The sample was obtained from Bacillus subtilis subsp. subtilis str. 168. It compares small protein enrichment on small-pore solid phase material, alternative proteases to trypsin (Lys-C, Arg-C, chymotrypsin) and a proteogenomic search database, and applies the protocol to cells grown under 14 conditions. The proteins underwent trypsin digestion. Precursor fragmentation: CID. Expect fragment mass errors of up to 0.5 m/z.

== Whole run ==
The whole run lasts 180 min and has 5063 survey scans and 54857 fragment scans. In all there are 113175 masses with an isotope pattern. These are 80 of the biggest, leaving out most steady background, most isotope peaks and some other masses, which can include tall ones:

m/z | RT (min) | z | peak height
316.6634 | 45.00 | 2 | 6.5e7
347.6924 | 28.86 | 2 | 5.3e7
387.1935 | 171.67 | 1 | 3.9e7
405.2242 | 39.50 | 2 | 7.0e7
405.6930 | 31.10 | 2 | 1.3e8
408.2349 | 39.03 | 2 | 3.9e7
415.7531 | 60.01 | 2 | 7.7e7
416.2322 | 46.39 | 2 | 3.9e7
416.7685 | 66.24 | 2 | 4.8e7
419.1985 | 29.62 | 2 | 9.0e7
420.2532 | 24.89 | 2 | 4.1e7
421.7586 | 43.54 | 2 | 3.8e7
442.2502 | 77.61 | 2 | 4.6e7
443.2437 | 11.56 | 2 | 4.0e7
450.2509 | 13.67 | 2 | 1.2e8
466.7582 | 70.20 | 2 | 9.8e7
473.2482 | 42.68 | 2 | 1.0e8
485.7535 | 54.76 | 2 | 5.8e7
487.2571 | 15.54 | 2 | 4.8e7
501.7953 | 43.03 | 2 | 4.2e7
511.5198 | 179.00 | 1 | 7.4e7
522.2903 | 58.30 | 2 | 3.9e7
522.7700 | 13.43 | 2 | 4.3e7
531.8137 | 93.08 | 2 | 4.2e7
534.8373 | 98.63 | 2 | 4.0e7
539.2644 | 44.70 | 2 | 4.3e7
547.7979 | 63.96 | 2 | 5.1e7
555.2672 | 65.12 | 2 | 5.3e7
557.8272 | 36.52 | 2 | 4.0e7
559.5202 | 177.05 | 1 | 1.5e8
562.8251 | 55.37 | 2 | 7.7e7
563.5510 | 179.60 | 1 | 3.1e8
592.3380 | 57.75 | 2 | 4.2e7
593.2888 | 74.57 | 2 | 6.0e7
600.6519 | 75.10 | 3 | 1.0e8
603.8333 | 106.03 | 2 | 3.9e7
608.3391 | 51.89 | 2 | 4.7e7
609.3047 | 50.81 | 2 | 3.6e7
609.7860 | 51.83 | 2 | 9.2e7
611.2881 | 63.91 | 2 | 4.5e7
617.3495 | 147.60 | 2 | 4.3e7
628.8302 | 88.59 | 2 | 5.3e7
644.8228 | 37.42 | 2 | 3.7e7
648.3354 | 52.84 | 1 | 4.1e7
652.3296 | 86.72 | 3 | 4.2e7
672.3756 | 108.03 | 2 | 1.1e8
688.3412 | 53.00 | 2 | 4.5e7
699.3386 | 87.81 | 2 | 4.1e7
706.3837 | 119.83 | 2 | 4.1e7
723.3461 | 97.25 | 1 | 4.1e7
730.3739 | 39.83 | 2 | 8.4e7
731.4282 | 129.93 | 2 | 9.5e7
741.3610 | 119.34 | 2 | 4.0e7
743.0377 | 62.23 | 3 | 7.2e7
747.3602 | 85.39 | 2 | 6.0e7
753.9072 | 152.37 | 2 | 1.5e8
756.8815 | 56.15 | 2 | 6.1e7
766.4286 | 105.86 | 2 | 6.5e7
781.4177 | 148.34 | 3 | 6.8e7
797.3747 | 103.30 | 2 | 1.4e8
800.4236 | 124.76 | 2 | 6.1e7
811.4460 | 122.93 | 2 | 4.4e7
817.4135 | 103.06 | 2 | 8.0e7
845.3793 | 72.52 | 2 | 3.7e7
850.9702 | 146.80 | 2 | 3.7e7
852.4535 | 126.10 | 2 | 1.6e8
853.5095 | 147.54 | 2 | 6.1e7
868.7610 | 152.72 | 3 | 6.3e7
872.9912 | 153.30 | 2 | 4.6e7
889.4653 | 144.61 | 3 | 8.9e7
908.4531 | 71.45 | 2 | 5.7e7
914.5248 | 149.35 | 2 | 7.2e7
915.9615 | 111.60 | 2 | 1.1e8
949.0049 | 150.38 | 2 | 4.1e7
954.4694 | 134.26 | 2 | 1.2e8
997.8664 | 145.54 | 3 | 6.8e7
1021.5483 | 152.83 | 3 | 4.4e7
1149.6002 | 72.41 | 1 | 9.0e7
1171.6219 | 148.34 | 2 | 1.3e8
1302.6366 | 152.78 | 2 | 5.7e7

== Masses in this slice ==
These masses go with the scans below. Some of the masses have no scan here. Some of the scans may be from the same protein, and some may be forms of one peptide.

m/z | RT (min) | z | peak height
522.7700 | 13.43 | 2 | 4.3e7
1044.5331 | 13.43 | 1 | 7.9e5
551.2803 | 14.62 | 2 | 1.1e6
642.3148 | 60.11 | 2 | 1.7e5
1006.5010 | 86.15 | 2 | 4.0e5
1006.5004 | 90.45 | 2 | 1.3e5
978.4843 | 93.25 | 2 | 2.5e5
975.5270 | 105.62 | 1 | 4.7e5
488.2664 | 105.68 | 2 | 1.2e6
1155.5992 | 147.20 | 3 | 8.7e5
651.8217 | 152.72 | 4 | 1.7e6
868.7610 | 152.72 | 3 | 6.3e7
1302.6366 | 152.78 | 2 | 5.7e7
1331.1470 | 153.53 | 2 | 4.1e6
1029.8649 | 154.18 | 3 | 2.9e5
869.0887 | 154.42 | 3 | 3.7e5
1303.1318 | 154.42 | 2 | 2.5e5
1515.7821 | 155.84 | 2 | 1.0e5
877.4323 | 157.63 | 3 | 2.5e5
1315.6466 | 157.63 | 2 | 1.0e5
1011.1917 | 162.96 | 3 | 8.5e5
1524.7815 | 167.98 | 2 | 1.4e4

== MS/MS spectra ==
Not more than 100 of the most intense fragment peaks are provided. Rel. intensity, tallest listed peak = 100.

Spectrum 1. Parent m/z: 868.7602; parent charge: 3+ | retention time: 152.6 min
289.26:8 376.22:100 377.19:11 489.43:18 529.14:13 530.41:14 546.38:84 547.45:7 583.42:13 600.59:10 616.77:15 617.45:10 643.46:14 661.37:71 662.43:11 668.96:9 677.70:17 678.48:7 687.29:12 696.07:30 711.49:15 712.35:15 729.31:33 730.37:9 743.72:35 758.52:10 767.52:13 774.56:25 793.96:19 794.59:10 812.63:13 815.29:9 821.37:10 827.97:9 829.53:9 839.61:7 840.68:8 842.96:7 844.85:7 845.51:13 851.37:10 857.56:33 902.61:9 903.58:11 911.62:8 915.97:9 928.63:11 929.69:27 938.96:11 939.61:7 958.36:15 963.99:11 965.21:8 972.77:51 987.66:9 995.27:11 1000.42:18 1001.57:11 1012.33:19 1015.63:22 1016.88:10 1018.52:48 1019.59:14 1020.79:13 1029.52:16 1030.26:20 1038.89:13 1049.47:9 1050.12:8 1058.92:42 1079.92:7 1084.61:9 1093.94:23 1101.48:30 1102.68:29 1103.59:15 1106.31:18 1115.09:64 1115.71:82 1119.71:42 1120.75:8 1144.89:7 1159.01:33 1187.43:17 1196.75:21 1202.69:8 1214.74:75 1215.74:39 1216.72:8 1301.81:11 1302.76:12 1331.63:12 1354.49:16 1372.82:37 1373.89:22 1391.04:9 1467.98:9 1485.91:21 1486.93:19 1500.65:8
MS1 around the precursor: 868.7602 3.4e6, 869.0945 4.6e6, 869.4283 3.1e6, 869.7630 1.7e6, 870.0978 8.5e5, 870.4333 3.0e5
Candidate sequences:
  ATDLQSIQDEISALTDEIDGISNR | very strong, 99%
Assignments:
289.26,y2
376.22,y3
377.19,y3 13C
489.43,y4
546.38,y5
547.45,y5 13C
643.46,y6-H2O or y12-H2O²⁺
661.37,y6
662.43,y6 13C
696.07,y13²⁺
711.49,b7-H2O
729.31,b7
730.37,b7 13C
743.72,b14²⁺
774.56,y7
793.96,b15²⁺
839.61,b8-H2O
857.56,b8
903.58,y8
915.97,b17²⁺
972.77,b18²⁺
995.27,y18²⁺
1018.52,y9
1019.59,y9 13C
1038.89,y19²⁺
1058.92,b20²⁺
1084.61,b10-NH3
1101.48,b10
1106.31,b21-H2O²⁺
1115.09,b21²⁺
1119.71,y10
1120.75,y10 13C
1159.01,b22²⁺ or y21²⁺
1196.75,b11-H2O
1214.74,b11
1301.81,b12
1372.82,b13
1373.89,b13 13C
1485.91,b14
1486.93,b14 13C

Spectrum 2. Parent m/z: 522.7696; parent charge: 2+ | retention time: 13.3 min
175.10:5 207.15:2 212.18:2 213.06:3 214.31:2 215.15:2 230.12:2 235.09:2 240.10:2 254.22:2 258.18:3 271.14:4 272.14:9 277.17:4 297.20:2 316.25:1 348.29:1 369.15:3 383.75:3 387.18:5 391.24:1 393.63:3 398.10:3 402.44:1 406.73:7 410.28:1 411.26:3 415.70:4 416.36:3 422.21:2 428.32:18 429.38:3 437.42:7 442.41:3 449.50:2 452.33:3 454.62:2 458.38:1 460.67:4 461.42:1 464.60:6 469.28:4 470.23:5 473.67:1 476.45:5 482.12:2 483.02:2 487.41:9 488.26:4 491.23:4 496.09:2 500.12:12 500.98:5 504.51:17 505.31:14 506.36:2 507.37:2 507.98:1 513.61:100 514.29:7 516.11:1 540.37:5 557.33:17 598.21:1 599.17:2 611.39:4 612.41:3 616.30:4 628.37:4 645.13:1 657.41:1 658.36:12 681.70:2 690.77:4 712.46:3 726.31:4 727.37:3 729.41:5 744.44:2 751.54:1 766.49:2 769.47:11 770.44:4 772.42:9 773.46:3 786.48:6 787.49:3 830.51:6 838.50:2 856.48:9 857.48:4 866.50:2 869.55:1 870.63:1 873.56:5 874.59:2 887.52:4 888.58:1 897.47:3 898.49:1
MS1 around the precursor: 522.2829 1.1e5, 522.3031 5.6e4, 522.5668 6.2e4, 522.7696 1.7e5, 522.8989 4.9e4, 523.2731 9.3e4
Candidate sequences:
  VDTATPANQK | very strong, 99%
Assignments:
215.15,b2
258.18,y2-NH3
369.15,b4-H2O
387.18,b4
470.23,b5-H2O
513.61,parent-H2O²⁺
557.33,y5
658.36,y6
729.41,y7
830.51,y8

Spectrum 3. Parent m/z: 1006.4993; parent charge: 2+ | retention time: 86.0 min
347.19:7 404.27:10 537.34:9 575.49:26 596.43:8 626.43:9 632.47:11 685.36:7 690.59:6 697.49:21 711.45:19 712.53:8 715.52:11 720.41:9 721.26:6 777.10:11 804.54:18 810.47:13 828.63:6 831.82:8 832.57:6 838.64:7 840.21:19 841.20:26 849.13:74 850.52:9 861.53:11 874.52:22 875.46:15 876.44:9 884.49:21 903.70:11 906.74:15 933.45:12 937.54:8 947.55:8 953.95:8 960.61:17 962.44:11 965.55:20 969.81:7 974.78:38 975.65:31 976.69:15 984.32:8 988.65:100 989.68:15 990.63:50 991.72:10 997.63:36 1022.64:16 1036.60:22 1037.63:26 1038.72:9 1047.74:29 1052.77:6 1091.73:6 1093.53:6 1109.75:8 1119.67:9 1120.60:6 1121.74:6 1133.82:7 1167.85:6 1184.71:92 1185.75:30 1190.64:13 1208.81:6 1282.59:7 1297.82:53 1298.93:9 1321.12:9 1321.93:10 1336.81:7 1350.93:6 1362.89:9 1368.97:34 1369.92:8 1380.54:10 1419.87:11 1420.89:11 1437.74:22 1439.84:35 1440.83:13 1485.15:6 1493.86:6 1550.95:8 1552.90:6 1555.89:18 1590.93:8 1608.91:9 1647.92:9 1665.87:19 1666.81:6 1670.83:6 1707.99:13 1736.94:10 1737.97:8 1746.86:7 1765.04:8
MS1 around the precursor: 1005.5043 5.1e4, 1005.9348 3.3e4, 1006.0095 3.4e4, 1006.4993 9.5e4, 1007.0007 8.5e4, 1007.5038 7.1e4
Candidate sequences: unidentified

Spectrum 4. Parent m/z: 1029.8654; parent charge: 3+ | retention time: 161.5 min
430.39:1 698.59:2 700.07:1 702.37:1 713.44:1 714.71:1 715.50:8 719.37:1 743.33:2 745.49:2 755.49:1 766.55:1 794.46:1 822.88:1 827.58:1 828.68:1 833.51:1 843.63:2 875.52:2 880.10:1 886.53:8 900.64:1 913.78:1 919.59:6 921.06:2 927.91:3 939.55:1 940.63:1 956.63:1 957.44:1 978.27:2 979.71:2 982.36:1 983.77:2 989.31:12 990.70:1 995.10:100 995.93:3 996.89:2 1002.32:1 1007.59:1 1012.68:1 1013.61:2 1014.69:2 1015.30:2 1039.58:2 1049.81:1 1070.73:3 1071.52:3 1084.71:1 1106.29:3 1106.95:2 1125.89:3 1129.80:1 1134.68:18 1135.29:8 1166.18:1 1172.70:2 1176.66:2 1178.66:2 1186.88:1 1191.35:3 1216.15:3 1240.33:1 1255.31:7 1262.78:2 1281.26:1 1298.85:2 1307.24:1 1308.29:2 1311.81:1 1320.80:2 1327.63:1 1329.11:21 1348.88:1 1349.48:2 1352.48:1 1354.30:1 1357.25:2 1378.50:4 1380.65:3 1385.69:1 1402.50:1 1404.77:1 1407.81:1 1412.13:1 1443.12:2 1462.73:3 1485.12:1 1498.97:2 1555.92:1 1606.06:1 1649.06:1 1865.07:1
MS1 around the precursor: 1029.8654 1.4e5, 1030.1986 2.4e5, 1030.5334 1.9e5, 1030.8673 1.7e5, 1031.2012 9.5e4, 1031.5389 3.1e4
Candidate sequences:
  NLVFQIGANATQQISVNIE[+57.0215]DMGADALGIK | very weak, 35%
  NLVFQIGANATQQISVNIED[+57.0215]MGADALGIK | very weak, 5%
Assignments for the first candidate:
715.50,b6
1298.85,y25-H2O²⁺

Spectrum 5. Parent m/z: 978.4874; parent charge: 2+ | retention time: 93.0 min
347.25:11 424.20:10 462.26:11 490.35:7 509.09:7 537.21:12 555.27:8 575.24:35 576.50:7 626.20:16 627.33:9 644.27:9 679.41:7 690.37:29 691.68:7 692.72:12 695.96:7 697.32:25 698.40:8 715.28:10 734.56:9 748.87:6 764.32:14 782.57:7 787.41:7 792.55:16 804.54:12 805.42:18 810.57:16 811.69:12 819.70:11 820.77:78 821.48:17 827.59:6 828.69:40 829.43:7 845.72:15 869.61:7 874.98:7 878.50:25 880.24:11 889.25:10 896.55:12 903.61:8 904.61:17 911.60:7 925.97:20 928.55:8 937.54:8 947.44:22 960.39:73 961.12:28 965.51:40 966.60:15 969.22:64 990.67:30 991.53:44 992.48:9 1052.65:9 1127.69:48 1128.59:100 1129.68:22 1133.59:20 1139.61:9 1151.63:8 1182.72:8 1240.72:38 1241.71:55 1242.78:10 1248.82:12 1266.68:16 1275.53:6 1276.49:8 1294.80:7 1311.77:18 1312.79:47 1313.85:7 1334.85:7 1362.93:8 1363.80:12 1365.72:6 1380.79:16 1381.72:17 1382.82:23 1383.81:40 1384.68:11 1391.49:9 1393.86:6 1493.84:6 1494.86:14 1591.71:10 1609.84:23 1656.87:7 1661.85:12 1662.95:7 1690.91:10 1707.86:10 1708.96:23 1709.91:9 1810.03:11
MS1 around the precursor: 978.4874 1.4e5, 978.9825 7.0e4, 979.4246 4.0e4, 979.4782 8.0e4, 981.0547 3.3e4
Candidate sequences:
  EADGSIAALHSVN[+0.9840]DLDVTK | strong, 90%
Assignments:
347.25,y3
462.26,y4
555.27,b6-H2O
575.24,y5
576.50,b12²⁺
644.27,b7
690.37,y6
692.72,y13²⁺
697.32,b8-H2O
715.28,b8
748.87,y14²⁺
787.41,y7-H2O
792.55,y15²⁺
805.42,y7
820.77,y16²⁺
869.61,y17-H2O²⁺
878.50,y17²⁺
904.61,y8
937.54,a10
947.44,b10-H2O
965.51,b10
966.60,b10 13C
969.22,parent-H2O²⁺
991.53,y9
992.48,y9 13C
1052.65,b11
1128.59,y10
1129.68,y10 13C
1133.59,b12-H2O
1151.63,b12
1241.71,y11
1242.78,y11 13C
1266.68,b13
1294.80,y12-H2O
1312.79,y12
1313.85,y12 13C
1365.72,y13-H2O
1381.72,b14
1383.81,y13
1384.68,y13 13C
1494.86,b15
1591.71,b16-H2O
1609.84,b16
1690.91,b17-H2O
1708.96,b17
1709.91,b17 13C
1810.03,b18 or y18-NH3

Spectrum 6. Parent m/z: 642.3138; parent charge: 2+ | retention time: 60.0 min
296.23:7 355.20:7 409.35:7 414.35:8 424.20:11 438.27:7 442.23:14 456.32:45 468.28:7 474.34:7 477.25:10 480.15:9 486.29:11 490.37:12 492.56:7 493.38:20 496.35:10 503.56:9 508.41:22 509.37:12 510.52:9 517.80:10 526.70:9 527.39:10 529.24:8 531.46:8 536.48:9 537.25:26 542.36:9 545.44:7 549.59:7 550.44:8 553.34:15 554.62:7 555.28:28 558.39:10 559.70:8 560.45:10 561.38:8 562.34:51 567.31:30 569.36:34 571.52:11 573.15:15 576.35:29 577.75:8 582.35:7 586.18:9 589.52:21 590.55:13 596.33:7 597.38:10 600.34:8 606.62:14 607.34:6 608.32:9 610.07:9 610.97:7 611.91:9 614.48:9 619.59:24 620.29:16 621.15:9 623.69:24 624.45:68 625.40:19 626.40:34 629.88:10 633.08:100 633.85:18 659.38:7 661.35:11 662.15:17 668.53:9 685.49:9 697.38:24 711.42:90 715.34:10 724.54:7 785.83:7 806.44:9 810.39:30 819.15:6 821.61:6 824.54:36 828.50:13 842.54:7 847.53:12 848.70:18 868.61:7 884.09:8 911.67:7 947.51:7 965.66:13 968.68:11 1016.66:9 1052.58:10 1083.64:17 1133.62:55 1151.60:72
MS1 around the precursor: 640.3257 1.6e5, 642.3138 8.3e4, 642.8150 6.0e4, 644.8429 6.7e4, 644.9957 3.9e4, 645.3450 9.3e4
Compared with scan 5, this peptide measures about 672.35 Da lighter. Recurring here: scan 5's b8, b10, b11 and b12. Shifted by that mass, divided by the ion's charge: that scan's y10 to 456.32 (y4 here), y11 to 569.36 (y5 here), y13 to 711.42 (y7 here), y17²⁺ to 542.36 (y11²⁺ here).
Candidate sequences:
  EADGSIAALHSVN | very strong, 99%
Assignments:
355.20,b4-H2O
438.27,y4-H2O
442.23,b5-H2O
456.32,y4
542.36,y11²⁺
555.28,b6-H2O
569.36,y5
626.40,b7-H2O
633.08,parent-H2O²⁺
697.38,b8-H2O
711.42,y7
715.34,b8
810.39,b9-H2O
824.54,y8
828.50,b9
911.67,y9
947.51,b10-H2O
965.66,b10
968.68,y10
1052.58,b11
1083.64,y11
1133.62,b12-H2O
1151.60,b12

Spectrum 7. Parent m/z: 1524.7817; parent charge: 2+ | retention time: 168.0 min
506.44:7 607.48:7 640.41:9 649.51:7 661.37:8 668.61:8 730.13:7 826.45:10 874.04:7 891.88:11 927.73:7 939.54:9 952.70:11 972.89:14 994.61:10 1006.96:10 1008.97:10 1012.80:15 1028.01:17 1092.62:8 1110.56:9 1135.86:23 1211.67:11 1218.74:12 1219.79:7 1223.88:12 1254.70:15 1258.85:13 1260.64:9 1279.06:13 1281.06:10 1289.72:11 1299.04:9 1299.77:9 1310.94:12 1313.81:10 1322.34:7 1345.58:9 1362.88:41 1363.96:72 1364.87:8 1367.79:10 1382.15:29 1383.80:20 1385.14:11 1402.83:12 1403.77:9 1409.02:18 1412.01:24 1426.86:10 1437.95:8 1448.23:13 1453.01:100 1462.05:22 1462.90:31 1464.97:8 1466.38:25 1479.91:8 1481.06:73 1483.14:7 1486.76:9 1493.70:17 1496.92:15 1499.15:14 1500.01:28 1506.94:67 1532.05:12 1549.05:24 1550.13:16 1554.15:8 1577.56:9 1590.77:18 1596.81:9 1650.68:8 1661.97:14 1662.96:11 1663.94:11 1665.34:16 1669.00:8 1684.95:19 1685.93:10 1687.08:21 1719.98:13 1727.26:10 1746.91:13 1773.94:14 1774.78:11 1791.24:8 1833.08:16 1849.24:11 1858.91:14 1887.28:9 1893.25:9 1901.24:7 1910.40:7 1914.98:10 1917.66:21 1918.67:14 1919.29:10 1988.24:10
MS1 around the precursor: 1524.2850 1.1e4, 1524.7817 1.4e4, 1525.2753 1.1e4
Candidate sequences:
  NLVFQIGANATQQISVNIEDM[+15.9949]GADALGIK via the M+2 peak | weak, 40%
  NLVFQIGAN[+0.9840]ATQQISVNIEDM[+15.9949]GADALGIK via the M+1 peak | very weak, 15%
  NLVFQIGANATQQ[+0.9840]ISVNIEDM[+15.9949]GADALGIK via the M+1 peak | very weak, 5%
Assignments for the first candidate:
891.88,y9
1135.86,y11
1362.88,y13
1367.79,b13-H2O
1462.05,y14
1481.06,b14-H2O
1499.15,b14
1549.05,y15
1550.13,y15 13C
1661.97,y16
1662.96,y16 13C
1684.95,b16
1685.93,b16 13C
1901.24,y18-NH3

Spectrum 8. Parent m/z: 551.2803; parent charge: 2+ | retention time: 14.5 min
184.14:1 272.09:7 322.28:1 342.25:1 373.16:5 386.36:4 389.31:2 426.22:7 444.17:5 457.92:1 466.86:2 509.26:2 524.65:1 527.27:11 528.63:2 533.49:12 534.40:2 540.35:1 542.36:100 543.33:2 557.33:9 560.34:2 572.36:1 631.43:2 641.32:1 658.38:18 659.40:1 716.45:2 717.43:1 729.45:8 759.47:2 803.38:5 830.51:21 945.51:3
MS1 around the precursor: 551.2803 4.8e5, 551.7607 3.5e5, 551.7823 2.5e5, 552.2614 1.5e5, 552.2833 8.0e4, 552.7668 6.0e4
Against scan 2, the neutral mass is about 57.02 Da heavier. The peaks in common include that scan's y5, y6, y7 and y8. Shifted by that mass: scan 2's b2 to 272.09, b4 to 444.17.
Candidate sequences:
  [+57.0215]-VDTATPANQK | strong, 85%
Assignments:
272.09,b2
373.16,b3
426.22,b4-H2O
444.17,b4
527.27,b5-H2O
542.36,parent-H2O²⁺
557.33,y5
658.38,y6
659.40,y6 13C
729.45,y7
830.51,y8
945.51,y9

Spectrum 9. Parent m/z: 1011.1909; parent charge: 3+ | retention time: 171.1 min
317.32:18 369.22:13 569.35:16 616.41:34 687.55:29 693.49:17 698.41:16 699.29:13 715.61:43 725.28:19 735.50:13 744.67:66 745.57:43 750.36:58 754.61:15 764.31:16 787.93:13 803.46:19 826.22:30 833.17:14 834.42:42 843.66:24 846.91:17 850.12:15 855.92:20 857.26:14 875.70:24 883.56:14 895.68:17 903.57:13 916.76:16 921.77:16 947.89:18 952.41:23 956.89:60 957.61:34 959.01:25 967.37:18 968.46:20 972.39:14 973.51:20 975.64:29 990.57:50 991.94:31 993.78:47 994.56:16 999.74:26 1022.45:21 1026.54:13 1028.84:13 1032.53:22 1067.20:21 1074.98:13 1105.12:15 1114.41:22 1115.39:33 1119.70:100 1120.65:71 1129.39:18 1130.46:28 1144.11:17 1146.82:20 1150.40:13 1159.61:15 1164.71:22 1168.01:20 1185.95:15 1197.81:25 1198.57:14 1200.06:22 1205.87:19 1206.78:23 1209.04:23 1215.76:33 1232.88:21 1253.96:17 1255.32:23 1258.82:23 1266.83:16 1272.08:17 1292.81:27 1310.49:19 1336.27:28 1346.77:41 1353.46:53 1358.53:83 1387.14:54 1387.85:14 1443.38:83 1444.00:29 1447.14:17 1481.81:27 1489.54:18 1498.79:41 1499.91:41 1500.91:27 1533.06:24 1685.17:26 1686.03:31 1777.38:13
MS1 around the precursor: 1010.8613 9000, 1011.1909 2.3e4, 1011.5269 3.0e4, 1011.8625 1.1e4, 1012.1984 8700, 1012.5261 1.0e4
Candidate sequences:
  NLVFQIGANATQQISVNIEDMGADALGIK via the M+1 peak | very weak, 35%
  NLVFQIGANATQ[+0.9840]QISVNIEDMGADALGIK | very weak, 30%
  NLVFQIGANATQQ[+0.9840]ISVNIEDMGADALGIK | very weak, 15%
Assignments for the first candidate:
317.32,y3
616.41,y6
687.55,y7
698.41,b6-NH3
715.61,b6
744.67,y8
750.36,b14²⁺
754.61,b7-H2O
843.66,b8
875.70,y9
956.89,b18²⁺
957.61,b9
973.51,y10-NH3
990.57,y10
1028.84,b10 or y20-H2O²⁺
1119.70,y11
1120.65,y11 13C
1130.46,y22²⁺
1144.11,b21²⁺
1232.88,y12
1346.77,y13
1498.79,b14
1499.91,b14 13C
1685.17,b16
1686.03,b16 13C

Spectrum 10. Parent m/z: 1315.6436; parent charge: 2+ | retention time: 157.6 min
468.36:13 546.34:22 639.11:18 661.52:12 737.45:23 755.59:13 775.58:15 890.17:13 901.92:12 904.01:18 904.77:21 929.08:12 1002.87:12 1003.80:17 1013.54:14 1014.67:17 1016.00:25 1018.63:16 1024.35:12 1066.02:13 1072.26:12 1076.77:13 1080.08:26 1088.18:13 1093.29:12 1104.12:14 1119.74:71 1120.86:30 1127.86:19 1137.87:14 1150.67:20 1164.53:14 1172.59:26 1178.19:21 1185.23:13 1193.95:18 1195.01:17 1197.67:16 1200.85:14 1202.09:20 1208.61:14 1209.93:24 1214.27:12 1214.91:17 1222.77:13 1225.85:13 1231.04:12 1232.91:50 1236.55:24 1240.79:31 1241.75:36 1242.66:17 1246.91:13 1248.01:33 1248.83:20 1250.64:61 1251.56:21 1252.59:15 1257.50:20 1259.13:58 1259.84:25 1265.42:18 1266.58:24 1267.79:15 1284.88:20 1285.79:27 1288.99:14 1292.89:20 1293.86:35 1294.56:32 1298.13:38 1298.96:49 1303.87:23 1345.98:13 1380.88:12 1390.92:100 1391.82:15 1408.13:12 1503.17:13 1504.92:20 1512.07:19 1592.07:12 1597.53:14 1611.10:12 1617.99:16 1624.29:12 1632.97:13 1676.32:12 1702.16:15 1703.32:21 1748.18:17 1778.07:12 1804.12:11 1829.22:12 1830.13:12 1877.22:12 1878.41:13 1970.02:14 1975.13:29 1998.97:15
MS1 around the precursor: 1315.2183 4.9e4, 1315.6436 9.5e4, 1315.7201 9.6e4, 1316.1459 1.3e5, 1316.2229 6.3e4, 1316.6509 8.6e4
Candidate sequences:
  [+26.0157]-ATDLQSIQDEISALTDEIDGISNR | very weak, 35%
Assignments:
546.34,y5
661.52,y6
755.59,b7
1018.63,y9
1119.74,y10
1120.86,y10 13C
1222.77,b11-H2O
1232.91,y11
1240.79,b11
1285.79,y12-H2O
1303.87,y12
1380.88,b13-H2O
1390.92,y13
1391.82,y13 13C
1512.07,b14
1632.97,y15

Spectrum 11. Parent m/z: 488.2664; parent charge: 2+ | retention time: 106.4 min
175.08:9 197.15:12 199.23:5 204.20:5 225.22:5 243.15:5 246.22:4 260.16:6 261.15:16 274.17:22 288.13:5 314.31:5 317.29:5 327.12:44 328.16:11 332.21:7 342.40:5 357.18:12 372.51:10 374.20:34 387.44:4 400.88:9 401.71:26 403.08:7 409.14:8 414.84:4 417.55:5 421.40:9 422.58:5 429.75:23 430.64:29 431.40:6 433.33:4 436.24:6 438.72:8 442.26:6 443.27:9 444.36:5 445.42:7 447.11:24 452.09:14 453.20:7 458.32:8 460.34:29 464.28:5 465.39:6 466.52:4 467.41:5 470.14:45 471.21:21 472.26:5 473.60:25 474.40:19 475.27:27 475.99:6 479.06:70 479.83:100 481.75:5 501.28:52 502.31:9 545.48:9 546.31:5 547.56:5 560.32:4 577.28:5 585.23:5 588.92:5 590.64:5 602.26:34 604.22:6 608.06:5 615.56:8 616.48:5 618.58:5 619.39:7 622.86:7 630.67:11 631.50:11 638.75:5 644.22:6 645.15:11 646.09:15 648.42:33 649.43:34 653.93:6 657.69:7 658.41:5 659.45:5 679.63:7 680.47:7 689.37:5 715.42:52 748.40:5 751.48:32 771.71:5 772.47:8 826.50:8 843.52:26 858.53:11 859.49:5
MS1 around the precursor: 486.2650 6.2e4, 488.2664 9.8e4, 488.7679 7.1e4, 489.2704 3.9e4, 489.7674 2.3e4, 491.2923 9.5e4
Candidate sequences:
  NLVFQIGAN | very strong, 99%
Assignments:
204.20,y2
243.15,y3-H2O
261.15,y3
327.12,b3
357.18,y4-NH3
374.20,y4
479.06,parent-H2O²⁺
602.26,b5
649.43,y6
715.42,b6
748.40,y7
772.47,b7
826.50,b8-NH3
843.52,b8

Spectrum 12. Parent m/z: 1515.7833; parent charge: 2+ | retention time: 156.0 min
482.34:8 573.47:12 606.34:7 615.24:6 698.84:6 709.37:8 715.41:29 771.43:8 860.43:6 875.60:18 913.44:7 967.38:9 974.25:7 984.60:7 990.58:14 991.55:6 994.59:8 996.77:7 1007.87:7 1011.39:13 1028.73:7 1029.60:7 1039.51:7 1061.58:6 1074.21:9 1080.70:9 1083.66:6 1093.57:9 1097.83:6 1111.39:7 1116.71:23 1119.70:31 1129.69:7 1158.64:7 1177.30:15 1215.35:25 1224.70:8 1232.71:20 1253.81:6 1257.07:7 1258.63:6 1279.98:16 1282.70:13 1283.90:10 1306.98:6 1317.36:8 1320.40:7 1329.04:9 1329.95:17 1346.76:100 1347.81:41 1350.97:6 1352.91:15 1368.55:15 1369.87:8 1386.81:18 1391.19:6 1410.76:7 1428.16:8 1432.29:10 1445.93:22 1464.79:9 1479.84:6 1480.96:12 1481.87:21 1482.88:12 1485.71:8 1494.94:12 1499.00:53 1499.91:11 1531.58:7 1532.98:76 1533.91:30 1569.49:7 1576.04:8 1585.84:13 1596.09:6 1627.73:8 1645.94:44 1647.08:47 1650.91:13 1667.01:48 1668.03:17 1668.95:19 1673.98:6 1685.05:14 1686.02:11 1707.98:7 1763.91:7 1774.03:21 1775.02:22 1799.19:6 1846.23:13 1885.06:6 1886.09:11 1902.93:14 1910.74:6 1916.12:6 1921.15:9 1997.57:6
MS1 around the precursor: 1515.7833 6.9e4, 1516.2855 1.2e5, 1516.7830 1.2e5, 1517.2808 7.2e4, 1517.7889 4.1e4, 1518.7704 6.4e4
Candidate sequences:
  NLVFQIGANATQQISVNIEDMGADALGIK | very strong, 99%
Assignments:
715.41,b6
875.60,y9
990.58,y10
991.55,y10 13C
1028.73,b10
1119.70,y11
1129.69,b11
1158.64,y23²⁺
1215.35,y24²⁺
1232.71,y12
1346.76,y13
1347.81,y13 13C
1352.91,y26²⁺
1445.93,y14
1480.96,b14-H2O
1481.87,b14-NH3
1482.88,b14-NH3 13C
1499.00,b14
1499.91,b14 13C
1532.98,y15
1533.91,y15 13C
1585.84,b15
1645.94,y16
1647.08,y16 13C
1667.01,b16-H2O
1685.05,b16
1686.02,b16 13C
1774.03,y17
1775.02,y17 13C
1799.19,b17
1885.06,y18-NH3

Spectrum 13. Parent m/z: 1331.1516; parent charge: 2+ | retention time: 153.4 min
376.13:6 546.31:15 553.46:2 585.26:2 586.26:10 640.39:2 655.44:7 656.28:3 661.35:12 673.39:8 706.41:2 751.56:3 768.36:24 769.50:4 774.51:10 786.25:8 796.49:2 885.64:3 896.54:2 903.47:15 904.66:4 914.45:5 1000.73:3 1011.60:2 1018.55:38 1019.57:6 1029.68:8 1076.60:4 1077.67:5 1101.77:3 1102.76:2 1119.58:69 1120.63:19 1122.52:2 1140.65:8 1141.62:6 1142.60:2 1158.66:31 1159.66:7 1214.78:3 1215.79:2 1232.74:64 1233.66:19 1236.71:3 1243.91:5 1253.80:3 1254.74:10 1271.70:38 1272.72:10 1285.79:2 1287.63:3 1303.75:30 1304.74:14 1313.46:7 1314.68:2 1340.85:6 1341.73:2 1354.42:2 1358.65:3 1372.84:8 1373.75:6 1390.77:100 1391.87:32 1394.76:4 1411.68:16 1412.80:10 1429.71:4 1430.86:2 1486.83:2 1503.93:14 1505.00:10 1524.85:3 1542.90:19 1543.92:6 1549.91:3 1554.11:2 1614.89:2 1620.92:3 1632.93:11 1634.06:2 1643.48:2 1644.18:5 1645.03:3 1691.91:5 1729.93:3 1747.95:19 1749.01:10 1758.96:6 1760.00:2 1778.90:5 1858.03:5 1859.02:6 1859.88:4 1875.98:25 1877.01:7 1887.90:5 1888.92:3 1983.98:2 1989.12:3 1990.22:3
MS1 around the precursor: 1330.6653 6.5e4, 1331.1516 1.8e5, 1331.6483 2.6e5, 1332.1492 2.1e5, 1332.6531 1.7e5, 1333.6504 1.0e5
Relative to scan 1, the neutral mass is about 57.03 Da heavier. Recurring here: scan 1's y5, y6, y7, y8, y9 and y10. Shifted by that mass: that scan's b8 to 914.45, b10 to 1158.66, b11 to 1271.70, b12 to 1358.65, b13 to 1429.71.
Candidate sequences:
  [+57.0215]-ATDLQSIQDEISALTDEIDGISNR | weak, 55%
  ATD[+57.0215]LQSIQDEISALTDEIDGISNR | very weak, 5%
Assignments for the first candidate:
546.31,y5
586.26,b5
655.44,b6-H2O
661.35,y6
673.39,b6
768.36,b7-H2O
774.51,y7
896.54,b8-H2O
903.47,y8
904.66,y8 13C
914.45,b8
1011.60,b9-H2O
1018.55,y9
1019.57,y9 13C
1029.68,b9 or y19-H2O²⁺
1119.58,y10
1120.63,y10 13C
1140.65,b10-H2O
1158.66,b10
1159.66,b10 13C
1214.78,y11-H2O
1215.79,y11-H2O 13C
1232.74,y11
1233.66,y11 13C
1253.80,b11-H2O
1254.74,b11-NH3
1271.70,b11
1272.72,b11 13C
1285.79,y12-H2O
1303.75,y12
1304.74,y12 13C
1340.85,b12-H2O
1358.65,b12
1372.84,y13-H2O
1390.77,y13
1391.87,y13 13C
1411.68,b13-H2O
1412.80,b13-H2O 13C
1429.71,b13
1430.86,b13 13C
1486.83,y14-NH3
1503.93,y14
1505.00,y14 13C
1524.85,b14-H2O
1542.90,b14
1543.92,b14 13C
1614.89,y15-H2O
1632.93,y15
1634.06,y15 13C
1729.93,y16-H2O
1747.95,y16
1749.01,y16 13C
1758.96,b16
1760.00,b16 13C
1858.03,y17-H2O
1875.98,y17
1877.01,y17 13C
1887.90,b17
1888.92,b17 13C
1983.98,b18-NH3
1989.12,y18
1990.22,y18 13C

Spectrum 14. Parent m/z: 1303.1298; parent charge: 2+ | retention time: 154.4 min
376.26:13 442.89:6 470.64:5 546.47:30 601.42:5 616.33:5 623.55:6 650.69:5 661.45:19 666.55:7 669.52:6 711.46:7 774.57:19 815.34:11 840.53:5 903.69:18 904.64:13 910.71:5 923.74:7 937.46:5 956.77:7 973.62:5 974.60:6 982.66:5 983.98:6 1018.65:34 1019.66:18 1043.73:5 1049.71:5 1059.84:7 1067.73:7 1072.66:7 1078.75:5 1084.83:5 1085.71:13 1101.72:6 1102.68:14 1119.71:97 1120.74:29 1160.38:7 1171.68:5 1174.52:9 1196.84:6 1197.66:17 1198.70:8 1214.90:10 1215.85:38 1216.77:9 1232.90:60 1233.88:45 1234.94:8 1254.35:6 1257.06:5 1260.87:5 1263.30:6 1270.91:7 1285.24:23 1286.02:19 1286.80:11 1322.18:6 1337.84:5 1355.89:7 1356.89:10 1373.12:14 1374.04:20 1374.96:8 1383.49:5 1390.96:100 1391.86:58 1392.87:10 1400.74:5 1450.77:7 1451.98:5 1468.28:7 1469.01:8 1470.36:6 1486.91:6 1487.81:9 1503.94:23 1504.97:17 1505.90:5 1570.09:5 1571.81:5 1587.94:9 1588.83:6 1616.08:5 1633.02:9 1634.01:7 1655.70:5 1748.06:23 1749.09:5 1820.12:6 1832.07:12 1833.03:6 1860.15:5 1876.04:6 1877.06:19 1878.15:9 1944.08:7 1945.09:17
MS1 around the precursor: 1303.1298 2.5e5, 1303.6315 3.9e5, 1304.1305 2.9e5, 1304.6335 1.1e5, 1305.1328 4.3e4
Compared with scan 1, the neutral mass is about 0.99 Da heavier. The peaks in common include scan 1's y3, y5, y6, y7, y8, y9 and y10.
Candidate sequences:
  ATDLQSIQ[+0.9840]DEISALTDEIDGISNR | strong, 95%
Assignments:
376.26,y3
546.47,y5
616.33,b6
661.45,y6
711.46,b7-H2O
774.57,y7
840.53,b8-H2O
903.69,y8
904.64,y8 13C
973.62,b9
1018.65,y9
1019.66,y9 13C
1085.71,b10-NH3
1101.72,y10-H2O
1102.68,b10
1119.71,y10
1120.74,y10 13C
1197.66,b11-H2O
1215.85,b11
1216.77,b11 13C
1232.90,y11
1233.88,y11 13C
1355.89,b13-H2O
1390.96,y13
1391.86,y13 13C
1469.01,b14-H2O
1503.94,y14
1504.97,y14 13C
1587.94,b15
1588.83,b15 13C
1633.02,y15
1634.01,y15 13C
1748.06,y16
1749.09,y16 13C
1832.07,b17
1833.03,b17 13C
1877.06,y17
1878.15,y17 13C
1945.09,b18

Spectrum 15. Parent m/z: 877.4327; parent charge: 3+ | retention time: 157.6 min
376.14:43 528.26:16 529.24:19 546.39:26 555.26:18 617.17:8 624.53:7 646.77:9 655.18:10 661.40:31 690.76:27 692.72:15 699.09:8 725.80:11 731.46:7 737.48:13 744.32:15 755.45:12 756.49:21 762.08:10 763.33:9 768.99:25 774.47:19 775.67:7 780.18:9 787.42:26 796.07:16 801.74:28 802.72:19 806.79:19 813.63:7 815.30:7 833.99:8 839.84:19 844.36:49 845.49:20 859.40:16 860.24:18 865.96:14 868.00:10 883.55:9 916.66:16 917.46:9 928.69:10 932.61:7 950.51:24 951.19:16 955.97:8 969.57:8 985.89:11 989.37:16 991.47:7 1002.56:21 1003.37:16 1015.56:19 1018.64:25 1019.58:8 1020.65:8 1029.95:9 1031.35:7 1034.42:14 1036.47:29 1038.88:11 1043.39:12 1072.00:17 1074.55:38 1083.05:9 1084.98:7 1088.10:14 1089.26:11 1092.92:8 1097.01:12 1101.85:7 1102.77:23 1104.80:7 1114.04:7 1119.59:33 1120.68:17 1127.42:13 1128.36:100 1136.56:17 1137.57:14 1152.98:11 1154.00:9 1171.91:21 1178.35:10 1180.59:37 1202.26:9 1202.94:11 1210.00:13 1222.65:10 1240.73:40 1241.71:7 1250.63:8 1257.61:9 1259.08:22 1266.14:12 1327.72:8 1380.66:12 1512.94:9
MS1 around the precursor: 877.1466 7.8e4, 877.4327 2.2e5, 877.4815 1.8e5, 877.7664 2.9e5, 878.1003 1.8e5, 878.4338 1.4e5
Relative to scan 1, the neutral mass is about 26.02 Da heavier. Shared peaks include that scan's y3, y5, y6, y7, y9, y10 and y19²⁺. Shifted by that mass, divided by the ion's charge: that scan's b7 to 755.45, b8 to 883.55, b11 to 1240.73, b12 to 1327.72, b21²⁺ to 1128.36.
Candidate sequences:
  [+26.0157]-ATDLQSIQDEISALTDEIDGISNR | moderate, 75%
Assignments:
376.14,y3
546.39,y5
555.26,b5
617.17,y11²⁺
661.40,y6
737.48,b7-H2O
755.45,b7
756.49,b14²⁺ or y7-H2O
774.47,y7
883.55,b8
1018.64,y9
1019.58,y9 13C
1038.88,y19²⁺
1102.77,y20²⁺
1119.59,y10
1120.68,y10 13C
1128.36,b21²⁺
1171.91,b22²⁺
1222.65,b11-H2O
1240.73,b11
1241.71,b11 13C
1327.72,b12

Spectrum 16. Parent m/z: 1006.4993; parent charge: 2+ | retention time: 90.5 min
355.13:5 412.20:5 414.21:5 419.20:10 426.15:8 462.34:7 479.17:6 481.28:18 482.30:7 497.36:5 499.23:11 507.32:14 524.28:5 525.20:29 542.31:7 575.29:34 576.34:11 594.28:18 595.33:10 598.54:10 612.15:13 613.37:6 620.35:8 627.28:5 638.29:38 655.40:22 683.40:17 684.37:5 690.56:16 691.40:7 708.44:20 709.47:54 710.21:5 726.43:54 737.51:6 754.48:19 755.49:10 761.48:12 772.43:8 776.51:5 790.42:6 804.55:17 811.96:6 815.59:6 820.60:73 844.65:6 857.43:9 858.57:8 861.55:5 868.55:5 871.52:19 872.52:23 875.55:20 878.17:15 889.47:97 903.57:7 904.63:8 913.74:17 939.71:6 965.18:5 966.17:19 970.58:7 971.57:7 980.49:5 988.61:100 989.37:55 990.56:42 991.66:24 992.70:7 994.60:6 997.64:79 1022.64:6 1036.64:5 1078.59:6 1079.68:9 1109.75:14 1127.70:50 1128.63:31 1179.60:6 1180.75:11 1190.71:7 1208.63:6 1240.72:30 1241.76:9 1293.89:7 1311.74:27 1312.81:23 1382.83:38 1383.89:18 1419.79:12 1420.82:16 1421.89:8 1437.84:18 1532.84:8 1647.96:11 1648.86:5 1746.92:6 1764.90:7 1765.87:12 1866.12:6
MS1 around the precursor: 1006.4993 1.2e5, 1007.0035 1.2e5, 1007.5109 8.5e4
Against scan 5, the neutral mass is about 56.02 Da heavier. Recurring here: that scan's y4, y5, y6, y16²⁺ and y17²⁺. Shifted by that mass: that scan's b14 to 1437.84, b17 to 1764.90.
Candidate sequences:
  E[+57.0215]ADGSIAALHSVNDLDVTK | weak, 55%
  [+57.0215]-EADGSIAALHSVNDLDVTK | very weak, 30%
Assignments for the first candidate:
355.13,b3-H2O
412.20,b4-H2O
462.34,y4
499.23,b5-H2O
575.29,y5
576.34,y5 13C
683.40,b7-H2O
690.56,y6
691.40,y6 13C
754.48,b8-H2O
755.49,b8-H2O 13C
772.43,b8
804.55,y7
820.60,y16²⁺
878.17,y17²⁺
903.57,y8
913.74,y18²⁺
990.56,y9
991.66,y9 13C
994.60,a10
997.64,parent-H2O²⁺
1022.64,b10
1127.70,y10
1128.63,y10 13C
1190.71,b12-H2O
1208.63,b12
1240.72,y11
1241.76,y11 13C
1311.74,y12
1312.81,y12 13C
1382.83,y13
1383.89,y13 13C
1419.79,b14-H2O
1437.84,b14
1532.84,b15-H2O
1746.92,b17-H2O
1764.90,b17

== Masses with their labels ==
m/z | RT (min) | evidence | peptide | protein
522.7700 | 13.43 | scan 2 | VDTATPANQK | hag
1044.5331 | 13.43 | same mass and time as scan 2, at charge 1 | VDTATPANQK | hag
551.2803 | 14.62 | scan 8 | [+57.0215]-VDTATPANQK | hag
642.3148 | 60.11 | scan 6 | EADGSIAALHSVN | hag
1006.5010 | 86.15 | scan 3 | unknown | -
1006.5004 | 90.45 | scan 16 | E[+57.0215]ADGSIAALHSVNDLDVTK (site uncertain) | hag
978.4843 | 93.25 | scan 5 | EADGSIAALHSVN[+0.9840]DLDVTK | hag
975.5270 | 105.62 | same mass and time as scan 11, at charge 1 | NLVFQIGAN | hag
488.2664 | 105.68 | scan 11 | NLVFQIGAN | hag
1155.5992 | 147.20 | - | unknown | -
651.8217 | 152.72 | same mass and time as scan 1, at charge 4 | ATDLQSIQDEISALTDEIDGISNR | hag
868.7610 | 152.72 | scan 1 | ATDLQSIQDEISALTDEIDGISNR | hag
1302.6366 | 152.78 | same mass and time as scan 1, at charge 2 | ATDLQSIQDEISALTDEIDGISNR | hag
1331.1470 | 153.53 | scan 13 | [+57.0215]-ATDLQSIQDEISALTDEIDGISNR (uncertain) | hag, if the peptide is right
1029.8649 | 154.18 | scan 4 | NLVFQIGANATQQISVNIE[+57.0215]DMGADALGIK (only a guess) | hag, if the peptide is right
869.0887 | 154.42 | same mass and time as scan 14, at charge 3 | ATDLQSIQ[+0.9840]DEISALTDEIDGISNR | hag
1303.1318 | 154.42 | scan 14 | ATDLQSIQ[+0.9840]DEISALTDEIDGISNR | hag
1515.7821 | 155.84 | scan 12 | NLVFQIGANATQQISVNIEDMGADALGIK | hag
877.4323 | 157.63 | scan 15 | [+26.0157]-ATDLQSIQDEISALTDEIDGISNR (uncertain) | hag, if the peptide is right
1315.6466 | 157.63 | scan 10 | [+26.0157]-ATDLQSIQDEISALTDEIDGISNR (only a guess) | hag, if the peptide is right
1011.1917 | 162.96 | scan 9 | NLVFQIGANATQQISVNIEDMGADALGIK via the M+1 peak (only a guess) | hag, if the peptide is right
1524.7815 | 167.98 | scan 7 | NLVFQIGANATQQISVNIEDM[+15.9949]GADALGIK via the M+2 peak (only a guess) | hag, if the peptide is right

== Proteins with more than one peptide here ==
- Scans 1, 2, 5, 6, 8, 11, 12, 14 and 16: 6 peptides of Flagellin (hag, P02968). These scans cover residues 106-129 and 144-201 of its 304 residues. Scans 4, 7, 9, 10, 13 and 15 may belong here too.